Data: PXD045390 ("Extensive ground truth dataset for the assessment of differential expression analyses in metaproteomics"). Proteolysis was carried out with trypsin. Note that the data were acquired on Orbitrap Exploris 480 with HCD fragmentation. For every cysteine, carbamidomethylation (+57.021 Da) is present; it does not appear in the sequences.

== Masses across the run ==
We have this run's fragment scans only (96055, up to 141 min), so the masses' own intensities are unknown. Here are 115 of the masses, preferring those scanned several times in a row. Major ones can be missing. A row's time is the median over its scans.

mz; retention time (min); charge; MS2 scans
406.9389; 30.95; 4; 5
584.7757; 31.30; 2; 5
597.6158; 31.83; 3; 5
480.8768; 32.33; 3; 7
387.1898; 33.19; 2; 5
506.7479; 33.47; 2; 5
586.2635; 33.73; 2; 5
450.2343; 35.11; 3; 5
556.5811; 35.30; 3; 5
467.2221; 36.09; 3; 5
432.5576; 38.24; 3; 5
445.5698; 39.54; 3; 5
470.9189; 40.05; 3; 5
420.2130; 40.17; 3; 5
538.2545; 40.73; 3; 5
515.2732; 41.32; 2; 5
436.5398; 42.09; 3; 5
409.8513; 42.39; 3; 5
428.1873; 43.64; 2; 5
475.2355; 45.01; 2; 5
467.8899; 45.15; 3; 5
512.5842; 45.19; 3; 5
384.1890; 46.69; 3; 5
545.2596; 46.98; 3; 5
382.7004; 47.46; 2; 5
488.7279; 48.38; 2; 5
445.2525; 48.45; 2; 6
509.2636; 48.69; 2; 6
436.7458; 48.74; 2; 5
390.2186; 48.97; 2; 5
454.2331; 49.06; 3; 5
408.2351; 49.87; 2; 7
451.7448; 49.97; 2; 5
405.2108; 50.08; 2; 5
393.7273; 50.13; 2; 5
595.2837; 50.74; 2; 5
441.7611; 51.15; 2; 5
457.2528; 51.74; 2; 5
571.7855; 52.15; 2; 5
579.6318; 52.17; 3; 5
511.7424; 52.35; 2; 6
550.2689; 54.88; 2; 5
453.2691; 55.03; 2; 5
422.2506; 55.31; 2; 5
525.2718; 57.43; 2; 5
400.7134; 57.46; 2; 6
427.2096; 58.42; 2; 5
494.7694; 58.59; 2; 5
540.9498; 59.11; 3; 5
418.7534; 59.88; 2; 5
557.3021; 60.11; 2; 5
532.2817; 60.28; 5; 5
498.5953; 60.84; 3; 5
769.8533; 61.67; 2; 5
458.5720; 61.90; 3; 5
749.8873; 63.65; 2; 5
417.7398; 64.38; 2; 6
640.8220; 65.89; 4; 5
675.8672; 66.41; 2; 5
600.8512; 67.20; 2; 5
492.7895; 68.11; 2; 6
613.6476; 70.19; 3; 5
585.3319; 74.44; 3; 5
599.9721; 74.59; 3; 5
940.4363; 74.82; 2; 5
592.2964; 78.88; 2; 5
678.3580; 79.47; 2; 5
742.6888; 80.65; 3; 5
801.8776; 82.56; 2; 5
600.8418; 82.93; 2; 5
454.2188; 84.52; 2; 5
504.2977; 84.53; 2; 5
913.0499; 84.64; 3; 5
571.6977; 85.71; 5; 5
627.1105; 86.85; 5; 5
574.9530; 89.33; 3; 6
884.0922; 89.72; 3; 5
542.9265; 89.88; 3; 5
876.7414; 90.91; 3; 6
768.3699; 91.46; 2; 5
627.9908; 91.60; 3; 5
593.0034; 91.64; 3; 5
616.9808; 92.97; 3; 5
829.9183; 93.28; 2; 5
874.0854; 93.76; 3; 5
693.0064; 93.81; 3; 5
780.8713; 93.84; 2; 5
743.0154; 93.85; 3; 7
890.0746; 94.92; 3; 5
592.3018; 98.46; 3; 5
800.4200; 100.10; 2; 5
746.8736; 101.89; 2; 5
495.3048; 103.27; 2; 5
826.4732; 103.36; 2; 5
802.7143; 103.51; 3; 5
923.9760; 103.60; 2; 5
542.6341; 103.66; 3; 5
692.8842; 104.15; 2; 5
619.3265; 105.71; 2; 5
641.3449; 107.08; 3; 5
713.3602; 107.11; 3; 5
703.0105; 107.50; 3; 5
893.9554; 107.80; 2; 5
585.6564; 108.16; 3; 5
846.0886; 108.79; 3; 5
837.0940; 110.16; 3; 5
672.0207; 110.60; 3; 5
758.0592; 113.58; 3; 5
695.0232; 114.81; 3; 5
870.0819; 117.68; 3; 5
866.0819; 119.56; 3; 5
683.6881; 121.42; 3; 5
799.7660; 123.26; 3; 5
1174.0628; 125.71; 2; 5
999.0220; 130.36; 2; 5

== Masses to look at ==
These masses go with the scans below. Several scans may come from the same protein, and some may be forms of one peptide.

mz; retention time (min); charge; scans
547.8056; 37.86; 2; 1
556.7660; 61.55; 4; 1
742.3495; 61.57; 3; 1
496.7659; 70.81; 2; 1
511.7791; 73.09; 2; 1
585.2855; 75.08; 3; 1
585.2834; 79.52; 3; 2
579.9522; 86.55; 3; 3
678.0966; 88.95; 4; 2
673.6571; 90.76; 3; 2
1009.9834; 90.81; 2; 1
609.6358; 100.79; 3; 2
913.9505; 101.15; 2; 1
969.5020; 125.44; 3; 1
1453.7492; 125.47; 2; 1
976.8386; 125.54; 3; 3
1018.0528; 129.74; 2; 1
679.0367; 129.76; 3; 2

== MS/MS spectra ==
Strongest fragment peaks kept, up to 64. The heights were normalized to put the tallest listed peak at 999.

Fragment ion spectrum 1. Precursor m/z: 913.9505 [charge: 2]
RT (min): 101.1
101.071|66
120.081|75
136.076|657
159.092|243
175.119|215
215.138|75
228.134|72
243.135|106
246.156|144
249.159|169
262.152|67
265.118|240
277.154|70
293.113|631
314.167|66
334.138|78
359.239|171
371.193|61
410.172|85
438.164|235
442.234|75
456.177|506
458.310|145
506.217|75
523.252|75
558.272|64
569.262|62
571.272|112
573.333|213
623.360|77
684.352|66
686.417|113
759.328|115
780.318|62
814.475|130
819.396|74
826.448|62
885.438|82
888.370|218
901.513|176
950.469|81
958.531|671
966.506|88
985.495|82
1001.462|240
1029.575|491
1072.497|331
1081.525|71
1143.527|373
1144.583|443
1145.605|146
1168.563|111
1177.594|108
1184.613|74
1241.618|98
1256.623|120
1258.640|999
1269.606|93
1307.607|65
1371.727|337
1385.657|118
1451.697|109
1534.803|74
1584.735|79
Candidate: EYYINDAGSQIDVLAR (prob. 0.99)
Assigned peaks: 101.071 immonium Q | 136.076 immonium Y | 175.119 y1 | 228.134 int(IN) | 246.156 y2 | 249.159 int(YI-CO) | 265.118 a2 | 277.154 int(YI) | 293.113 b2 | 359.239 y3 | 438.164 b3-H2O | 456.177 b3 | 458.310 y4 | 569.262 b4 | 573.333 y5 | 686.417 y6 | 780.318 b6-H2O | 814.475 y7 | 901.513 y8 | 958.531 y9 | 1029.575 y10 | 1144.583 y11 | 1241.618 y12-NH3 | 1258.640 y12 | 1371.727 y13 | 1534.803 y14

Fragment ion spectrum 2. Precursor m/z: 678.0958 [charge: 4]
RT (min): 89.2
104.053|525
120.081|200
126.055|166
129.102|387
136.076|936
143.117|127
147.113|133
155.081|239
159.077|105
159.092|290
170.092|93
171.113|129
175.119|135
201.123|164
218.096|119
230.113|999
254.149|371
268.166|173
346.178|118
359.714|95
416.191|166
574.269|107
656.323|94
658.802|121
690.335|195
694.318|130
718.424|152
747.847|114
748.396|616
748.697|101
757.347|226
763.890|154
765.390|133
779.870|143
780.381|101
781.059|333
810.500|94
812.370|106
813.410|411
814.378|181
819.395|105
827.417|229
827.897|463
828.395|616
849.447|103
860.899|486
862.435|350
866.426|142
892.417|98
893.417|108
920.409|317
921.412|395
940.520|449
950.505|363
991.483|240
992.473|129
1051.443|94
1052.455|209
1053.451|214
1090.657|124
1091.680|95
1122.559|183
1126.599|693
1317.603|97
Candidate: GTLPPPKGQLPEDWEDREQTLFR (prob. 0.90)
Assigned peaks: 120.081 immonium F | 159.077 b2 | 159.092 immonium W | 175.119 y1 | 254.149 b3-H2O | 574.269 y13^3 | 690.335 y10^2 | 747.847 y11^2 | 748.697 y18^3 | 781.059 y19^3 | 812.370 y12^2 | 813.410 y20^3 | 860.899 y13^2 | 1122.559 y18^2

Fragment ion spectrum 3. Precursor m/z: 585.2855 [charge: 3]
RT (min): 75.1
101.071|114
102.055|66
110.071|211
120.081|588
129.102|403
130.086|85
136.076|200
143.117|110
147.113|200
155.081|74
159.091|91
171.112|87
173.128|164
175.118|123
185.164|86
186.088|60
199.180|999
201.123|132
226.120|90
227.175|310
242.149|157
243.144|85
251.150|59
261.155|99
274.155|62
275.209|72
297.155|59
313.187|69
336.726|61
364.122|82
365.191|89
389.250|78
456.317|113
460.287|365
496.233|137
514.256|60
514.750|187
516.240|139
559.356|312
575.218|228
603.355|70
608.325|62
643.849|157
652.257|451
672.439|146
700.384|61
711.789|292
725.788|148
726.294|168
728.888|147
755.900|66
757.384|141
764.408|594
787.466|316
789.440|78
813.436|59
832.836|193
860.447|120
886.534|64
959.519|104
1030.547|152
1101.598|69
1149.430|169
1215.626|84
Candidate: LHNMPEDQWM[+15.9949]PIVK (prob. 0.90)
Assigned peaks: 101.071 immonium Q | 102.055 immonium E | 110.071 immonium H | 129.102 y1-H2O | 130.086 y1-NH3 | 147.113 y1 | 159.091 immonium W | 251.150 b2 | 365.191 b3 | 456.317 y4 | 496.233 b4 | 603.355 y5 | 789.440 y6
Another precursor seems to contribute: LIAGIANAAVDKAEGVNK [z=3] - 227.175 b2 | 261.155 y2 | 860.447 y8 | 959.519 y9 | 1030.547 y10 | 1215.626 y12

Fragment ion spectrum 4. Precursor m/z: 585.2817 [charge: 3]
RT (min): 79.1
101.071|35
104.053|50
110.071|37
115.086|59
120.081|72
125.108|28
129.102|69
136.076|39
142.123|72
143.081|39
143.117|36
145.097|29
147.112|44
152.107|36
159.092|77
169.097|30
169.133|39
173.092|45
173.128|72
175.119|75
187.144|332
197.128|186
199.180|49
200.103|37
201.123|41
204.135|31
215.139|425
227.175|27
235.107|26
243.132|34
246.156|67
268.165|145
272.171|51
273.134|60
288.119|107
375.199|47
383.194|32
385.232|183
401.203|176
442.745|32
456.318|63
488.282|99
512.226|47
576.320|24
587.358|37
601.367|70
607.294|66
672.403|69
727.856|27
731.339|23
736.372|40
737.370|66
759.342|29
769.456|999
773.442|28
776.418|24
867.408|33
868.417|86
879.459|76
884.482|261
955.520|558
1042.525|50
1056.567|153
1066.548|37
Candidate: LHNM[+15.9949]PEDQWMPIVK (prob. 0.90)
Assigned peaks: 101.071 immonium Q | 104.053 immonium M | 110.071 immonium H | 129.102 y1-H2O | 147.112 y1 | 159.092 immonium W | 456.318 y4 | 512.226 b4 | 587.358 y5 | 773.442 y6
Another precursor seems to contribute: LTADPALLEAR [z=2] - 175.119 y1 | 215.139 b2 | 246.156 y2 | 375.199 y3 | 401.203 b4 | 488.282 y4 | 601.367 y5 | 672.403 y6 | 769.456 y7 | 884.482 y8 | 955.520 y9 | 1056.567 y10

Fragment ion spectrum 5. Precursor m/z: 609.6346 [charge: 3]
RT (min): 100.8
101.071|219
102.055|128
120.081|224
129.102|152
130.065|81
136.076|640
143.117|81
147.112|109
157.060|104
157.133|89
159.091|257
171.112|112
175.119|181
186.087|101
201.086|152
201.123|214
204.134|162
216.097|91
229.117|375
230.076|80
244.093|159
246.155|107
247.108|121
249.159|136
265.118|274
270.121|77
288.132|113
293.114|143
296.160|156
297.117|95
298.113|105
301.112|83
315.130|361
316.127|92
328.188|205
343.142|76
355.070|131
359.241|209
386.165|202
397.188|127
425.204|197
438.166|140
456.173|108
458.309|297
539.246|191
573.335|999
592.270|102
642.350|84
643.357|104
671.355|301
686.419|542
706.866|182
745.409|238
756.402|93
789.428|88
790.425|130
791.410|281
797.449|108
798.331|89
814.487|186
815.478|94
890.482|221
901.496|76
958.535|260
The same neutral mass as scan 1, in a different charge state and at about the same time. The peaks in common include that scan's y1, y2, y3, y4, y5, y6, y7 and y9.
Candidate: EYYINDAGSQIDVLAR (prob. 0.99)
Assigned peaks: 101.071 immonium Q | 102.055 a1 | 136.076 immonium Y | 175.119 y1 | 216.097 int(AGS) | 244.093 int(DAG) | 246.155 y2 | 265.118 a2 | 293.114 b2 | 301.112 int(NDA) | 328.188 int(IDV) | 359.241 y3 | 438.166 b3-H2O | 456.173 b3 | 458.309 y4 | 573.335 y5 | 686.419 y6 | 797.449 y7-NH3 | 798.331 b6 | 814.487 y7 | 958.535 y9

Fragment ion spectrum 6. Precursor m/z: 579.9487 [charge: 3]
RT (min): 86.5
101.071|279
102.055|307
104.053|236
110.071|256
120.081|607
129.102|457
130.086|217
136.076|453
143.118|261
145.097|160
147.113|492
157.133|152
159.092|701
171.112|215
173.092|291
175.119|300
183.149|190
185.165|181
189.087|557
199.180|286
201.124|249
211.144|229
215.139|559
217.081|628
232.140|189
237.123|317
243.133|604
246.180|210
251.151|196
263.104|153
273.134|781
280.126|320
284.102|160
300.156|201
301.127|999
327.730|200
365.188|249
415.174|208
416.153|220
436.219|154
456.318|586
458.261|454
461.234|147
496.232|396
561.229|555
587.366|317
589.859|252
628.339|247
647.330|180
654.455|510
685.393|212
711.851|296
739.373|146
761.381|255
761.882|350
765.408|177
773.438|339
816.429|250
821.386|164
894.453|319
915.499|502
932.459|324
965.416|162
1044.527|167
Compared with scan 4, the neutral mass is about 16.00 Da lighter. Shared peaks include scan 4's y1, y4, y5 and y6. Moved by the same mass: scan 4's b4 to 496.232.
Candidate: LHNMPEDQWMPIVK (prob. 0.90)
Assigned peaks: 101.071 immonium Q | 102.055 immonium E | 104.053 immonium M | 110.071 immonium H | 129.102 y1-H2O | 130.086 y1-NH3 | 147.113 y1 | 159.092 immonium W | 246.180 y2 | 251.151 b2 | 365.188 b3 | 456.318 y4 | 496.232 b4 | 587.366 y5 | 773.438 y6 | 965.416 b8

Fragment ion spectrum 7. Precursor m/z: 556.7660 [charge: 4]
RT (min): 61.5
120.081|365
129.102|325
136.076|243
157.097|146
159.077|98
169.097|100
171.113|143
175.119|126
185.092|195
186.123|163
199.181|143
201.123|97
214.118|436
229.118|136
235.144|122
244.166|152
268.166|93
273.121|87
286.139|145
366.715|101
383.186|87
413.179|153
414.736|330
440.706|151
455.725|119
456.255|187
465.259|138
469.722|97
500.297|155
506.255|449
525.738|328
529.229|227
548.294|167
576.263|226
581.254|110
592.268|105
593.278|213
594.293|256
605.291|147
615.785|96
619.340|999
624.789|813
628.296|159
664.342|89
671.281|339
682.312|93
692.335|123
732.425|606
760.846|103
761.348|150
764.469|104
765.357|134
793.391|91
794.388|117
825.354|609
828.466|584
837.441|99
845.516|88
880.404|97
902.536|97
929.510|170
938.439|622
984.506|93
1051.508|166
Candidate: VNVEYVSANPTGPMHVGHCR (prob. 0.99)
Assigned peaks: 136.076 immonium Y | 175.119 y1 | 186.123 a2 | 214.118 b2 | 273.121 int(SAN) | 383.186 y6^2 | 525.738 y9^2 | 529.229 y4 | 576.263 y10^2 | 605.291 b5 | 615.785 y11-H2O^2 | 624.789 y11^2 | 628.296 y5 | 760.846 y14^2 | 761.348 y14^2+i | 765.357 y6
Another precursor seems to contribute: M[+15.9949]LSHGEPGLIINTGSK [z=3] - 506.255 y5 | 619.340 y6 | 671.281 b6 | 732.425 y7 | 825.354 b8 | 902.536 y9 | 938.439 b9

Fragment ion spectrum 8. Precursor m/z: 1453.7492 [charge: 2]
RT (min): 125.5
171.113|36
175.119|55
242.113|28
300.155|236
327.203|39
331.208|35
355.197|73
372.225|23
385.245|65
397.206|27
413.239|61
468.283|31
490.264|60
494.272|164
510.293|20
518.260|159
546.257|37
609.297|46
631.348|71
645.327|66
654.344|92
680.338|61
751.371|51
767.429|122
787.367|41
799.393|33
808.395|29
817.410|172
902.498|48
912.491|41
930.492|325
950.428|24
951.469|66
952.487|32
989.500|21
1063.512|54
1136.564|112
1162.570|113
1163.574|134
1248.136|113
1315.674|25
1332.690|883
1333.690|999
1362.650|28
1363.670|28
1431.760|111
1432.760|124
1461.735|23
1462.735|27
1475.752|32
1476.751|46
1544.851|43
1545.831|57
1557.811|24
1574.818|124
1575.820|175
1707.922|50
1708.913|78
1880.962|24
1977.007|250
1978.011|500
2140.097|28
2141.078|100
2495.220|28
Candidate: IGEIPSGLYPGDYLVPVGQSLAADYGVR (prob. 0.99)
Assigned peaks: 171.113 b2 | 175.119 y1 | 242.113 int(PSG) | 300.155 b3 | 331.208 y3 | 355.197 int(IPSG) | 385.245 a4 | 397.206 int(GEIP) | 413.239 b4 | 494.272 y4 | 510.293 b5 | 518.260 int(PSGLY) | 546.257 int(PGDYL) | 609.297 y5 | 645.327 int(PGDYLV) | 654.344 b7 | 680.338 y6 | 751.371 y7 | 767.429 b8 | 902.498 a9 | 912.491 b9-H2O | 930.492 b9 | 1136.564 y11 | 1315.674 y13-NH3 | 1332.690 y13 | 1333.690 y13+i | 1362.650 b13 | 1431.760 y14 | 1432.760 y14+i | 1475.752 b14 | 1476.751 b14+i | 1544.851 y15 | 1574.818 b15 | 1575.820 b15+i | 1707.922 y16 | 1708.913 y16+i | 1977.007 y19 | 1978.011 y19+i | 2140.097 y20

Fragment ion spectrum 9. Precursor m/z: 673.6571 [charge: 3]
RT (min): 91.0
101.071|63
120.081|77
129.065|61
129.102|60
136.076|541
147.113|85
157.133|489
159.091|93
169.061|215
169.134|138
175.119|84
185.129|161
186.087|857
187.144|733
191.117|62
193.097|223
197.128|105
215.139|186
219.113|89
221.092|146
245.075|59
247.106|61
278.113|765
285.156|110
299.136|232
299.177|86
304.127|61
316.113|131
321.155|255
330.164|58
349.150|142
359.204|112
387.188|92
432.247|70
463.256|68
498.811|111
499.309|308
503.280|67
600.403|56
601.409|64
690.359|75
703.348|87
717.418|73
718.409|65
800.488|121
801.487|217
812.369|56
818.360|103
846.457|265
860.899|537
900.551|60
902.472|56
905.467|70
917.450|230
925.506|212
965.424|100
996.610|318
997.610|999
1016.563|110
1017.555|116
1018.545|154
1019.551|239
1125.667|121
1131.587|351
Relative to scan 2, this peptide measures about 690.40 Da lighter. The peaks in common include that scan's y1, y12^2 and y13^2.
Candidate: GQLPEDWEDREQTLFR (prob. 0.90)
Assigned peaks: 101.071 immonium Q | 120.081 immonium F | 159.091 immonium W | 169.061 b2-NH3 | 175.119 y1 | 186.087 b2 | 299.177 b3 | 812.369 y12^2 | 860.899 y13^2 | 917.450 y14^2
Another precursor seems to contribute: GYGAPVAEGVAILK [z=2] - 147.113 y1 | 221.092 b2 | 278.113 b3 | 349.150 b4 | 800.488 y8 | 996.610 y10

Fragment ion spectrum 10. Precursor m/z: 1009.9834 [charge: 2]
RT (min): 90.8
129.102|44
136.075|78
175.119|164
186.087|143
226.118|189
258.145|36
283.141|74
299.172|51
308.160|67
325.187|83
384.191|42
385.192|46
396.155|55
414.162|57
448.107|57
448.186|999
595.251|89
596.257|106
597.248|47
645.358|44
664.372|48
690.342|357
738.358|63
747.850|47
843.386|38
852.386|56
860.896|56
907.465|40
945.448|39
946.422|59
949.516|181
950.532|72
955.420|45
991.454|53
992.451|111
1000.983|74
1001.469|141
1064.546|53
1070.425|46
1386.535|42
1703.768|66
Same neutral mass as scan 9, in a different charge state and at about the same time. Recurring here: scan 9's b2, b3, y1 and y13^2.
Candidate: GQLPEDWEDREQTLFR (prob. 0.99)
Assigned peaks: 175.119 y1 | 186.087 b2 | 299.172 b3 | 664.372 y5 | 690.342 y10^2 | 747.850 y11^2 | 852.386 y13-NH3^2 | 860.896 y13^2 | 949.516 y7 | 955.420 b8 | 1000.983 p-H2O^2 | 1001.469 p-NH3^2 | 1064.546 y8 | 1070.425 b9 | 1703.768 y13-NH3

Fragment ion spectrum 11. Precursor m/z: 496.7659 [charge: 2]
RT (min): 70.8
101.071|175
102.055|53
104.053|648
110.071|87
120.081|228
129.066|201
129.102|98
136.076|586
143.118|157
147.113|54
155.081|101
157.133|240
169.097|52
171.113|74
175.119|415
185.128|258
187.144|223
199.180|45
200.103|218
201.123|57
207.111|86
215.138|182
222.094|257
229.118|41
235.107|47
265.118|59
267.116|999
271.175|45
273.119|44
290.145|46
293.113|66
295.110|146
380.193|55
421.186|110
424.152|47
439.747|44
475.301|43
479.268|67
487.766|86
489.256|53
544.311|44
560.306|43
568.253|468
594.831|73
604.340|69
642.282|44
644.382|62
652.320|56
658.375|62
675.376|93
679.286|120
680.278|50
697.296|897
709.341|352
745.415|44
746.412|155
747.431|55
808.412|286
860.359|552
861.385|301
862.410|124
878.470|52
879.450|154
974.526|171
Candidate: LAVGYWQR (prob. 0.90)
Assigned peaks: 101.071 immonium Q | 136.076 immonium Y | 157.133 a2 | 175.119 y1 | 185.128 b2 | 487.766 p-H2O^2 | 489.256 y3 | 652.320 y4 | 709.341 y5 | 808.412 y6 | 879.450 y7
Another precursor seems to contribute: MYEFMDR [z=2] - 290.145 y2 | 295.110 b2 | 421.186 y3 | 424.152 b3 | 568.253 y4 | 697.296 y5 | 860.359 y6

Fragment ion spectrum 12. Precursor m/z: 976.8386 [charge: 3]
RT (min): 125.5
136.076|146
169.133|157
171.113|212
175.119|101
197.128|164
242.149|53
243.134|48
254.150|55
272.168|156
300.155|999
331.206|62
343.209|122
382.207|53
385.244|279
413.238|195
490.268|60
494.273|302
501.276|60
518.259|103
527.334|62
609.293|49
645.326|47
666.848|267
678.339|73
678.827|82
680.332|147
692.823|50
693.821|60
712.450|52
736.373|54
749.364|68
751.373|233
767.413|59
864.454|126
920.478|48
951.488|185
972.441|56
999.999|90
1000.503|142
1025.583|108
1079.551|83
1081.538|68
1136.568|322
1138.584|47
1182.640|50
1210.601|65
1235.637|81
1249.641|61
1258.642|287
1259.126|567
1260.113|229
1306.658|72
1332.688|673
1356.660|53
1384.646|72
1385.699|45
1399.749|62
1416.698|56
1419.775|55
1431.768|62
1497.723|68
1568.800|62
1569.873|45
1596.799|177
Compared with scan 8, the neutral mass is about 22.01 Da heavier. Shared peaks include that scan's y3, y4, y5, y6, y7, y11, y13 and y14. Shifted by that mass: scan 8's b13 to 1384.646, b15 to 1596.799.
Candidate: IGEIPSGLYPGDYLVPVGQSLAADYGVR with a sodium ion in place of a proton (+21.982 Da); the site is not settled (prob. 0.90)
Assigned peaks: 136.076 immonium Y | 169.133 int(VP-CO) | 171.113 b2 | 175.119 y1 | 197.128 int(VP) | 243.134 int(EI) | 254.150 int(PVG) | 300.155 b3 | 331.206 y3 | 382.207 int(PVGQ) | 385.244 a4 | 413.238 b4 | 494.273 y4 | 518.259 int(PSGLY) | 609.293 y5 | 666.848 y13^2 | 680.332 y6 | 751.373 y7 | 864.454 y8 | 951.488 y9 | 999.999 y19^2 | 1000.503 y19^2+i | 1079.551 y10 | 1081.538 y20^2 | 1136.568 y11 | 1235.637 y12 | 1258.642 y24^2 | 1306.658 y25-NH3^2 | 1332.688 y13 | 1384.646 b13 | 1431.768 y14 | 1497.723 b14 | 1568.800 a15 | 1596.799 b15

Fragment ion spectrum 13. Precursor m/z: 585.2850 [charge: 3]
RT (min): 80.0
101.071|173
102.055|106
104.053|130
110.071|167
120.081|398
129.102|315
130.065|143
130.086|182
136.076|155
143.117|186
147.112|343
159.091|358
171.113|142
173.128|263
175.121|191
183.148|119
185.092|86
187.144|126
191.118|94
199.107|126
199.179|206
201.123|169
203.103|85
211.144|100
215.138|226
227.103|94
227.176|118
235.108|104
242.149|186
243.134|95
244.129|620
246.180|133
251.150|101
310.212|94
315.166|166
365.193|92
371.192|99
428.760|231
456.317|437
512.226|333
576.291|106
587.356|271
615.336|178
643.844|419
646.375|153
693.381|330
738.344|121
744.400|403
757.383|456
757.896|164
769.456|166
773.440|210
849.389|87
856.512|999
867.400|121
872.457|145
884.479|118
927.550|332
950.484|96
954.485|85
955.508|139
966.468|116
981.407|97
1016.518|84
Same precursor as scan 3, but 5 min later. A modification may sit on another residue here, which would move the fragments between the two sites. Shared peaks include scan 3's b2, b3, y1 and y4.
Candidate: LHNM[+15.9949]PEDQWMPIVK (prob. 0.99)
Assigned peaks: 101.071 immonium Q | 102.055 immonium E | 104.053 immonium M | 110.071 immonium H | 129.102 y1-H2O | 130.086 y1-NH3 | 147.112 y1 | 159.091 immonium W | 246.180 y2 | 251.150 b2 | 310.212 int(PIV) | 365.193 b3 | 456.317 y4 | 512.226 b4 | 587.356 y5 | 773.440 y6 | 981.407 b8 | 1016.518 y8
Another precursor seems to contribute: SGVAPISLVAEK [z=2] - 244.129 b3 | 315.166 b4 | 646.375 y6 | 856.512 y8 | 927.550 y9

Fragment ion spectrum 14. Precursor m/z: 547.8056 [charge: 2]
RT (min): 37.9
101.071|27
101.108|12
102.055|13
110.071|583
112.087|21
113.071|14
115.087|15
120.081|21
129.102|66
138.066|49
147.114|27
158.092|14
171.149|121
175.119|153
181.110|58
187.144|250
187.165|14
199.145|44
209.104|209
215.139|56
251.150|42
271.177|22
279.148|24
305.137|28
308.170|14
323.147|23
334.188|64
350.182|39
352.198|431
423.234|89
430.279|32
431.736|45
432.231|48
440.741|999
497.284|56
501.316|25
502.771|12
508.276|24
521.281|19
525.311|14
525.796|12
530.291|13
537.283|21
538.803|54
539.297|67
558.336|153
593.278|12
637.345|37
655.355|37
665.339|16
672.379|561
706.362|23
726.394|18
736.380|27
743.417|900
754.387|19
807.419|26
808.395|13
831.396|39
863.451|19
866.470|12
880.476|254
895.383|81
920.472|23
Candidate: TLHANGAAAIR (prob. 0.99)
Assigned peaks: 110.071 immonium H | 112.087 immonium R-NH3 | 158.092 y1-NH3 | 175.119 y1 | 181.110 int(HA-CO) | 187.144 a2 | 209.104 int(HA) | 215.139 b2 | 251.150 int(LH) | 271.177 y2-NH3 | 323.147 int(HAN) | 334.188 b3-H2O | 352.198 b3 | 423.234 b4 | 430.279 y4 | 432.231 y9-NH3^2 | 440.741 y9^2 | 497.284 y10^2 | 501.316 y5 | 537.283 b5 | 538.803 p-H2O^2 | 539.297 p-NH3^2 | 558.336 y6 | 637.345 a7 | 655.355 y7-NH3 | 665.339 b7 | 672.379 y7 | 726.394 y8-NH3 | 736.380 b8 | 743.417 y8 | 807.419 b9 | 863.451 y9-NH3 | 880.476 y9

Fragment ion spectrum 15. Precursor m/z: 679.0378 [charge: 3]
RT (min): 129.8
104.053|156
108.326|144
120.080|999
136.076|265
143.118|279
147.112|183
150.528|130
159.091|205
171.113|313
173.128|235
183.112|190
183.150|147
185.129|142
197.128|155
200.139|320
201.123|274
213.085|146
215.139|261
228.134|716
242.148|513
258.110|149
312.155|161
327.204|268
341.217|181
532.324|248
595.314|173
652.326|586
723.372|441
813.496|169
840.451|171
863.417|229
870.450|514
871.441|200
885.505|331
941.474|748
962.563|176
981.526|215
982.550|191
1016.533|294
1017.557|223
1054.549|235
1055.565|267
Candidate: GAVVGDALANLLAFAGYGVEK (prob. 0.90)
Assigned peaks: 120.080 immonium F | 136.076 immonium Y | 143.118 int(AV-CO) | 147.112 y1 | 171.113 int(AV) | 185.129 int(AL) | 200.139 a3 | 228.134 b3 | 327.204 b4 | 341.217 int(NLL) | 595.314 y5 | 652.326 y6 | 723.372 y7 | 870.450 y8 | 941.474 y9 | 981.526 b11 | 1054.549 y10

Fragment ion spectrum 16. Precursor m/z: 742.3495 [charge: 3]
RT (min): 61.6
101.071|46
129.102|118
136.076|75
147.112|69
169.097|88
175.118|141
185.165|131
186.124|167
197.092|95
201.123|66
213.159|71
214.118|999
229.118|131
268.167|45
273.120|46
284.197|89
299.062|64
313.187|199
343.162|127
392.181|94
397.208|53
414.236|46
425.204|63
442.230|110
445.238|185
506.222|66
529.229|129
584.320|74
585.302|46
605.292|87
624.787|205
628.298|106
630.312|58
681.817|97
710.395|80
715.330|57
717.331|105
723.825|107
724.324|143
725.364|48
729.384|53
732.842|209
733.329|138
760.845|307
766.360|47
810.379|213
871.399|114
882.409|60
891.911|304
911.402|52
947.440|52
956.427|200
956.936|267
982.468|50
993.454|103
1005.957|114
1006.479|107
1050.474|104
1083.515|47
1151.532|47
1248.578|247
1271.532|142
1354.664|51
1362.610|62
Candidate: VNVEYVSANPTGPMHVGHCR as its M+1 isotope (prob. 0.99)
Assigned peaks: 136.076 immonium Y | 175.118 y1 | 186.124 a2 | 197.092 b2-NH3 | 201.123 int(VE-CO) | 214.118 b2 | 229.118 int(VE) | 273.120 int(SAN) | 313.187 b3 | 343.162 int(NVE) | 392.181 int(VEY) | 414.236 a4 | 425.204 b4-NH3 | 442.230 b4 | 506.222 int(NVEY) | 529.229 y4 | 605.292 b5 | 624.787 y11^2 | 628.298 y5 | 681.817 y12^2 | 717.331 y13^2 | 760.845 y14^2 | 810.379 y15^2 | 891.911 y16^2 | 947.440 y17-H2O^2 | 956.427 y17^2 | 956.936 y17^2+i | 993.454 y8 | 1005.957 y18^2 | 1050.474 y9 | 1151.532 y10 | 1248.578 y11 | 1362.610 y12

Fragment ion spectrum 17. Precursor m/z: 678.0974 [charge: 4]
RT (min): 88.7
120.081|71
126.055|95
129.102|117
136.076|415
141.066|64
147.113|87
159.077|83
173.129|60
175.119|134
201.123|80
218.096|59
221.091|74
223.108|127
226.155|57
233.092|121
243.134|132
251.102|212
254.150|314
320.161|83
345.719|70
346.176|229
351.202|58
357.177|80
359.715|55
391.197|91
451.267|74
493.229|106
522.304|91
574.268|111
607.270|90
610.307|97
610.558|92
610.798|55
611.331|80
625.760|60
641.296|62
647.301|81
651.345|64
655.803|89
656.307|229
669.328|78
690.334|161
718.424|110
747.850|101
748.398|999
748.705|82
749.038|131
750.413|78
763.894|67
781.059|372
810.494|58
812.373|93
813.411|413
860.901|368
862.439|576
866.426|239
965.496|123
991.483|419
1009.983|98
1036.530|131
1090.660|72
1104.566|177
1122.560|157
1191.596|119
The same precursor as scan 2 and at about the same time. Recurring here: that scan's y11^2, y12^2, y13^2, y13^3, y18^2, y18^3, y19^3 and y20^3.
Candidate: GTLPPPKGQLPEDWEDREQTLFR (prob. 0.90)
Assigned peaks: 120.081 immonium F | 141.066 b2-H2O | 159.077 b2 | 175.119 y1 | 254.150 b3-H2O | 351.202 b4-H2O | 574.268 y13^3 | 610.307 y20^4 | 610.558 y20^4+i | 690.334 y10^2 | 747.850 y11^2 | 748.705 y18^3 | 749.038 y18^3+i | 781.059 y19^3 | 812.373 y12^2 | 813.411 y20^3 | 860.901 y13^2 | 1009.983 y16^2 | 1122.560 y18^2
Another precursor seems to contribute: YSLENPEAYLR [z=2] - 251.102 b2 | 451.267 y3 | 493.229 b4 | 522.304 y4 | 607.270 b5 | 651.345 y5 | 748.398 y6 | 862.439 y7 | 991.483 y8 | 1104.566 y9 | 1191.596 y10

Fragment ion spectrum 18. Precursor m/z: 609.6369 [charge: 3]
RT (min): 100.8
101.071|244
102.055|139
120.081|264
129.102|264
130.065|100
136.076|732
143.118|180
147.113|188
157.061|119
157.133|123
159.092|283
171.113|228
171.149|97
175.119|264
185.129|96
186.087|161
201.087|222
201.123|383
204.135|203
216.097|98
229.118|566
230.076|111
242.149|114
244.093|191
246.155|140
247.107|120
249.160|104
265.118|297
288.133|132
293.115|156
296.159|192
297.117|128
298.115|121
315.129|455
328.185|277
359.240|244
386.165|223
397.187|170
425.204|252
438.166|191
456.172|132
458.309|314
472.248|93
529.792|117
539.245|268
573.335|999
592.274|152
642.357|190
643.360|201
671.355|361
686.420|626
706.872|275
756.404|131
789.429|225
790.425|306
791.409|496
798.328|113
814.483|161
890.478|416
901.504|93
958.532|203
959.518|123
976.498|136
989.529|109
The same neutral mass as scan 1, at another charge and at about the same time. Shared peaks include scan 1's y2, y3, y4, y5, y6, y7, y8 and y9.
Candidate: EYYINDAGSQIDVLAR (prob. 0.99)
Assigned peaks: 101.071 immonium Q | 102.055 a1 | 136.076 immonium Y | 175.119 y1 | 216.097 int(AGS) | 244.093 int(DAG) | 246.155 y2 | 265.118 a2 | 293.115 b2 | 328.185 int(IDV) | 359.240 y3 | 438.166 b3-H2O | 456.172 b3 | 458.309 y4 | 573.335 y5 | 686.420 y6 | 798.328 b6 | 814.483 y7 | 901.504 y8 | 958.532 y9
Another precursor seems to contribute: VAAWFGLPAER [z=2] - 171.113 b2 | 242.149 b3 | 472.248 y4 | 642.357 y6 | 789.429 y7

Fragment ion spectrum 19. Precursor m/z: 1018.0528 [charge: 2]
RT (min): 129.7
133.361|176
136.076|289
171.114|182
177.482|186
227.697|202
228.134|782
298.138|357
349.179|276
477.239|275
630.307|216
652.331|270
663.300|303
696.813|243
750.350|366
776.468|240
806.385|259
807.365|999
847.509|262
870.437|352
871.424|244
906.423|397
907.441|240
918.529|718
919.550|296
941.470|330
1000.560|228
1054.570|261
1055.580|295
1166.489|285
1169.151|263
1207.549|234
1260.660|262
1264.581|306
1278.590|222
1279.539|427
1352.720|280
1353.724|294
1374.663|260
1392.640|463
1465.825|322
Same neutral mass as scan 15, in a different charge state and at about the same time. Shared peaks include that scan's b3, y6, y8, y9 and y10.
Candidate: GAVVGDALANLLAFAGYGVEK (prob. 0.90)
Assigned peaks: 136.076 immonium Y | 228.134 b3 | 652.331 y6 | 870.437 y8 | 941.470 y9 | 1054.570 y10 | 1055.580 y10+i | 1352.720 y13 | 1353.724 y13+i

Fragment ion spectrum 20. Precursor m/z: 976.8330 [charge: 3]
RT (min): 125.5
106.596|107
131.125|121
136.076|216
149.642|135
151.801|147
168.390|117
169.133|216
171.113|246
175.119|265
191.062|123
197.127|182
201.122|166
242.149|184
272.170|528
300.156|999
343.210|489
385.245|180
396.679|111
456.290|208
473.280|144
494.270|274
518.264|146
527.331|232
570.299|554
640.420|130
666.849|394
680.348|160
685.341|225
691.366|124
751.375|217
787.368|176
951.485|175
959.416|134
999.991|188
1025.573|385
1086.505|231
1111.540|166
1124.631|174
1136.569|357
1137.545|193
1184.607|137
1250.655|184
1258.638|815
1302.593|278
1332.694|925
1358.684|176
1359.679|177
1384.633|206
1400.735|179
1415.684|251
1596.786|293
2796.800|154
Candidate: IGEIPSGLYPGDYLVPVGQSLAADYGVR and a sodium ion in place of a proton (+21.982 Da), position not fixed by the fragments (prob. 0.40)
Assigned peaks: 136.076 immonium Y | 169.133 int(VP-CO) | 171.113 b2 | 175.119 y1 | 197.127 int(VP) | 201.122 int(SL) | 300.156 b3 | 494.270 y4 | 518.264 int(PSGLY) | 666.849 y13^2 | 680.348 y6 | 751.375 y7 | 951.485 y9 | 999.991 y19^2 | 1136.569 y11 | 1258.638 y24^2 | 1332.694 y13 | 1384.633 b13 | 1596.786 b15

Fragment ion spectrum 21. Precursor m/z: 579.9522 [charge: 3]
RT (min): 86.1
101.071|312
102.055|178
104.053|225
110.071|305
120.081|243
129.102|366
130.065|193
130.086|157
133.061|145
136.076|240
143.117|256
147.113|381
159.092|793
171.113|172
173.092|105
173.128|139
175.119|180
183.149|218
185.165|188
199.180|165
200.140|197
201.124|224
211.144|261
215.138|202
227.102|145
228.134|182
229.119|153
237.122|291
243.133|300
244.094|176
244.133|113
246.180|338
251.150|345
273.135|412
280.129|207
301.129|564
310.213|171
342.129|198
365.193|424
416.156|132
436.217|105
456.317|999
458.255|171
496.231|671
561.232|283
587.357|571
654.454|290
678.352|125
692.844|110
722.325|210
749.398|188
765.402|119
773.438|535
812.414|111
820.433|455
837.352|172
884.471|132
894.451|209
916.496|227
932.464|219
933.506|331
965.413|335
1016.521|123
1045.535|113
The same precursor as scan 6 and at about the same time. The peaks in common include that scan's b3, b4, b8, y1, y2, y4, y5 and y6.
Candidate: LHNMPEDQWMPIVK (prob. 0.99)
Assigned peaks: 101.071 immonium Q | 102.055 immonium E | 104.053 immonium M | 110.071 immonium H | 129.102 y1-H2O | 130.086 y1-NH3 | 147.113 y1 | 159.092 immonium W | 246.180 y2 | 251.150 b2 | 310.213 int(PIV) | 342.129 int(PED) | 365.193 b3 | 456.317 y4 | 496.231 b4 | 587.357 y5 | 722.325 b6 | 773.438 y6 | 837.352 b7 | 884.471 y7-NH3 | 965.413 b8 | 1016.521 y8

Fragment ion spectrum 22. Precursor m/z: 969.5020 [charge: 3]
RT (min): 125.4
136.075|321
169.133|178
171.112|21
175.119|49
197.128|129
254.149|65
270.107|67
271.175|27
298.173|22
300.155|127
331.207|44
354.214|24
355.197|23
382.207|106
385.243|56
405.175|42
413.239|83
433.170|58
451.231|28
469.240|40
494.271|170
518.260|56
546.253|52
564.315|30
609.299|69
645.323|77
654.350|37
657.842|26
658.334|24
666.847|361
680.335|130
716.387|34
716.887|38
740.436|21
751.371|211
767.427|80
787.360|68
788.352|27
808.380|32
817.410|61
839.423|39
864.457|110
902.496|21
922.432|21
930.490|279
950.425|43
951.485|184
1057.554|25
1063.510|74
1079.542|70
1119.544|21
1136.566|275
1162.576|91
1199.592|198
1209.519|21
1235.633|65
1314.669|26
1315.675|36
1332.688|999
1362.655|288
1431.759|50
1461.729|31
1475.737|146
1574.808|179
Same neutral mass as scan 8, in a different charge state and at about the same time. Shared peaks include that scan's y3, y4, y5, y6, y7, y11, y13 and y14.
Candidate: IGEIPSGLYPGDYLVPVGQSLAADYGVR (prob. 0.99)
Assigned peaks: 136.075 immonium Y | 169.133 int(VP-CO) | 171.112 b2 | 175.119 y1 | 197.128 int(VP) | 254.149 int(PVG) | 270.107 int(PGD) | 298.173 int(IPS) | 300.155 b3 | 331.207 y3 | 355.197 int(IPSG) | 382.207 int(PVGQ) | 385.243 a4 | 413.239 b4 | 433.170 int(YPGD) | 469.240 int(PVGQS) | 494.271 y4 | 518.260 int(PSGLY) | 546.253 int(PGDYL) | 609.299 y5 | 645.323 int(PGDYLV) | 654.350 b7 | 657.842 y13-H2O^2 | 658.334 y13-NH3^2 | 666.847 y13^2 | 680.335 y6 | 716.387 y14^2 | 716.887 y14^2+i | 751.371 y7 | 767.427 b8 | 864.457 y8 | 902.496 a9 | 930.490 b9 | 951.485 y9 | 1079.542 y10 | 1119.544 y11-NH3 | 1136.566 y11 | 1199.592 b12 | 1235.633 y12 | 1314.669 y13-H2O | 1315.675 y13-H2O+i | 1332.688 y13 | 1362.655 b13 | 1431.759 y14 | 1475.737 b14 | 1574.808 b15

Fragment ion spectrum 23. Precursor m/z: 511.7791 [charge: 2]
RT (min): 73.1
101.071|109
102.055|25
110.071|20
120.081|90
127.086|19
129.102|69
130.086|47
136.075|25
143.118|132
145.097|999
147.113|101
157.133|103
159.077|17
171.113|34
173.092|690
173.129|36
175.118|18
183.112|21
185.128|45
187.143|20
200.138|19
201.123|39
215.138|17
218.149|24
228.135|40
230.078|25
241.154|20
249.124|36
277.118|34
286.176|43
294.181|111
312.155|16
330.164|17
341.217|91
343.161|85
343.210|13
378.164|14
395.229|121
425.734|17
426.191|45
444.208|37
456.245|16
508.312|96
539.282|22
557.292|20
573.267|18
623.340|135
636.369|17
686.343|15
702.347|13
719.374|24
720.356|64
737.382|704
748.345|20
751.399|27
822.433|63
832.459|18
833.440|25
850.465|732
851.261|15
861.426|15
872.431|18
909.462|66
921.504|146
Candidate: TAINDLTFK (prob. 0.99)
Assigned peaks: 120.081 immonium F | 129.102 y1-H2O | 130.086 y1-NH3 | 145.097 a2 | 147.113 y1 | 157.133 int(AI-CO) | 173.092 b2 | 185.128 int(AI) | 187.143 int(LT-CO) | 200.138 int(IN-CO) | 215.138 int(LT) | 228.135 int(IN) | 230.078 int(ND) | 249.124 int(TF) | 286.176 b3 | 294.181 y2 | 312.155 int(DLT-H2O) | 330.164 int(DLT) | 343.161 int(IND) | 395.229 y3 | 425.734 y7^2 | 444.208 int(NDLT) | 456.245 int(INDL) | 508.312 y4 | 623.340 y5 | 719.374 y6-H2O | 720.356 y6-NH3 | 737.382 y6 | 832.459 y7-H2O | 833.440 y7-NH3 | 850.465 y7 | 921.504 y8

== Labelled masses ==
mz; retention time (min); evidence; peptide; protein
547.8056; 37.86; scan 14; TLHANGAAAIR; argS
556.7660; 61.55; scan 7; VNVEYVSANPTGPMHVGHCR; argS
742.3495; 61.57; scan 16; VNVEYVSANPTGPMHVGHCR as its M+1 isotope; argS
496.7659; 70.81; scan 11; LAVGYWQR; argS
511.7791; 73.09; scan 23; TAINDLTFK; argS
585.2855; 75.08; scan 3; LHNMPEDQWM[+15.9949]PIVK; argS
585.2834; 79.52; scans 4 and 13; LHNM[+15.9949]PEDQWMPIVK; argS
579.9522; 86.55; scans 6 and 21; LHNMPEDQWMPIVK; argS
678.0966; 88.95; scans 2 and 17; GTLPPPKGQLPEDWEDREQTLFR; argS
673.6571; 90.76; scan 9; GQLPEDWEDREQTLFR; argS
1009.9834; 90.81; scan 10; GQLPEDWEDREQTLFR; argS
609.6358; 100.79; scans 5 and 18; EYYINDAGSQIDVLAR; argS
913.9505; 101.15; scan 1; EYYINDAGSQIDVLAR; argS
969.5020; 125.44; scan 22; IGEIPSGLYPGDYLVPVGQSLAADYGVR; argS
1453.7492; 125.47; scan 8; IGEIPSGLYPGDYLVPVGQSLAADYGVR; argS
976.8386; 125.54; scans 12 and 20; IGEIPSGLYPGDYLVPVGQSLAADYGVR and a sodium ion in place of a proton (+21.982 Da), position not fixed by the fragments; argS
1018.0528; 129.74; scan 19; GAVVGDALANLLAFAGYGVEK; argS
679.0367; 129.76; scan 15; GAVVGDALANLLAFAGYGVEK; argS

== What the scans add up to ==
- Scans 1, 2, 3, 4, 5, 6, 7, 8, 9, 10, 11, 12, 13, 14, 15, 16, 17, 18, 19, 21, 22 and 23: 10 peptides of Arginine--tRNA ligase (argS, B5ZMF2, Rhizobium leguminosarum). These scans cover residues 94-101, 124-180, 194-235, 265-284 and 290-312 of its 585 residues. Scan 20 may belong here too.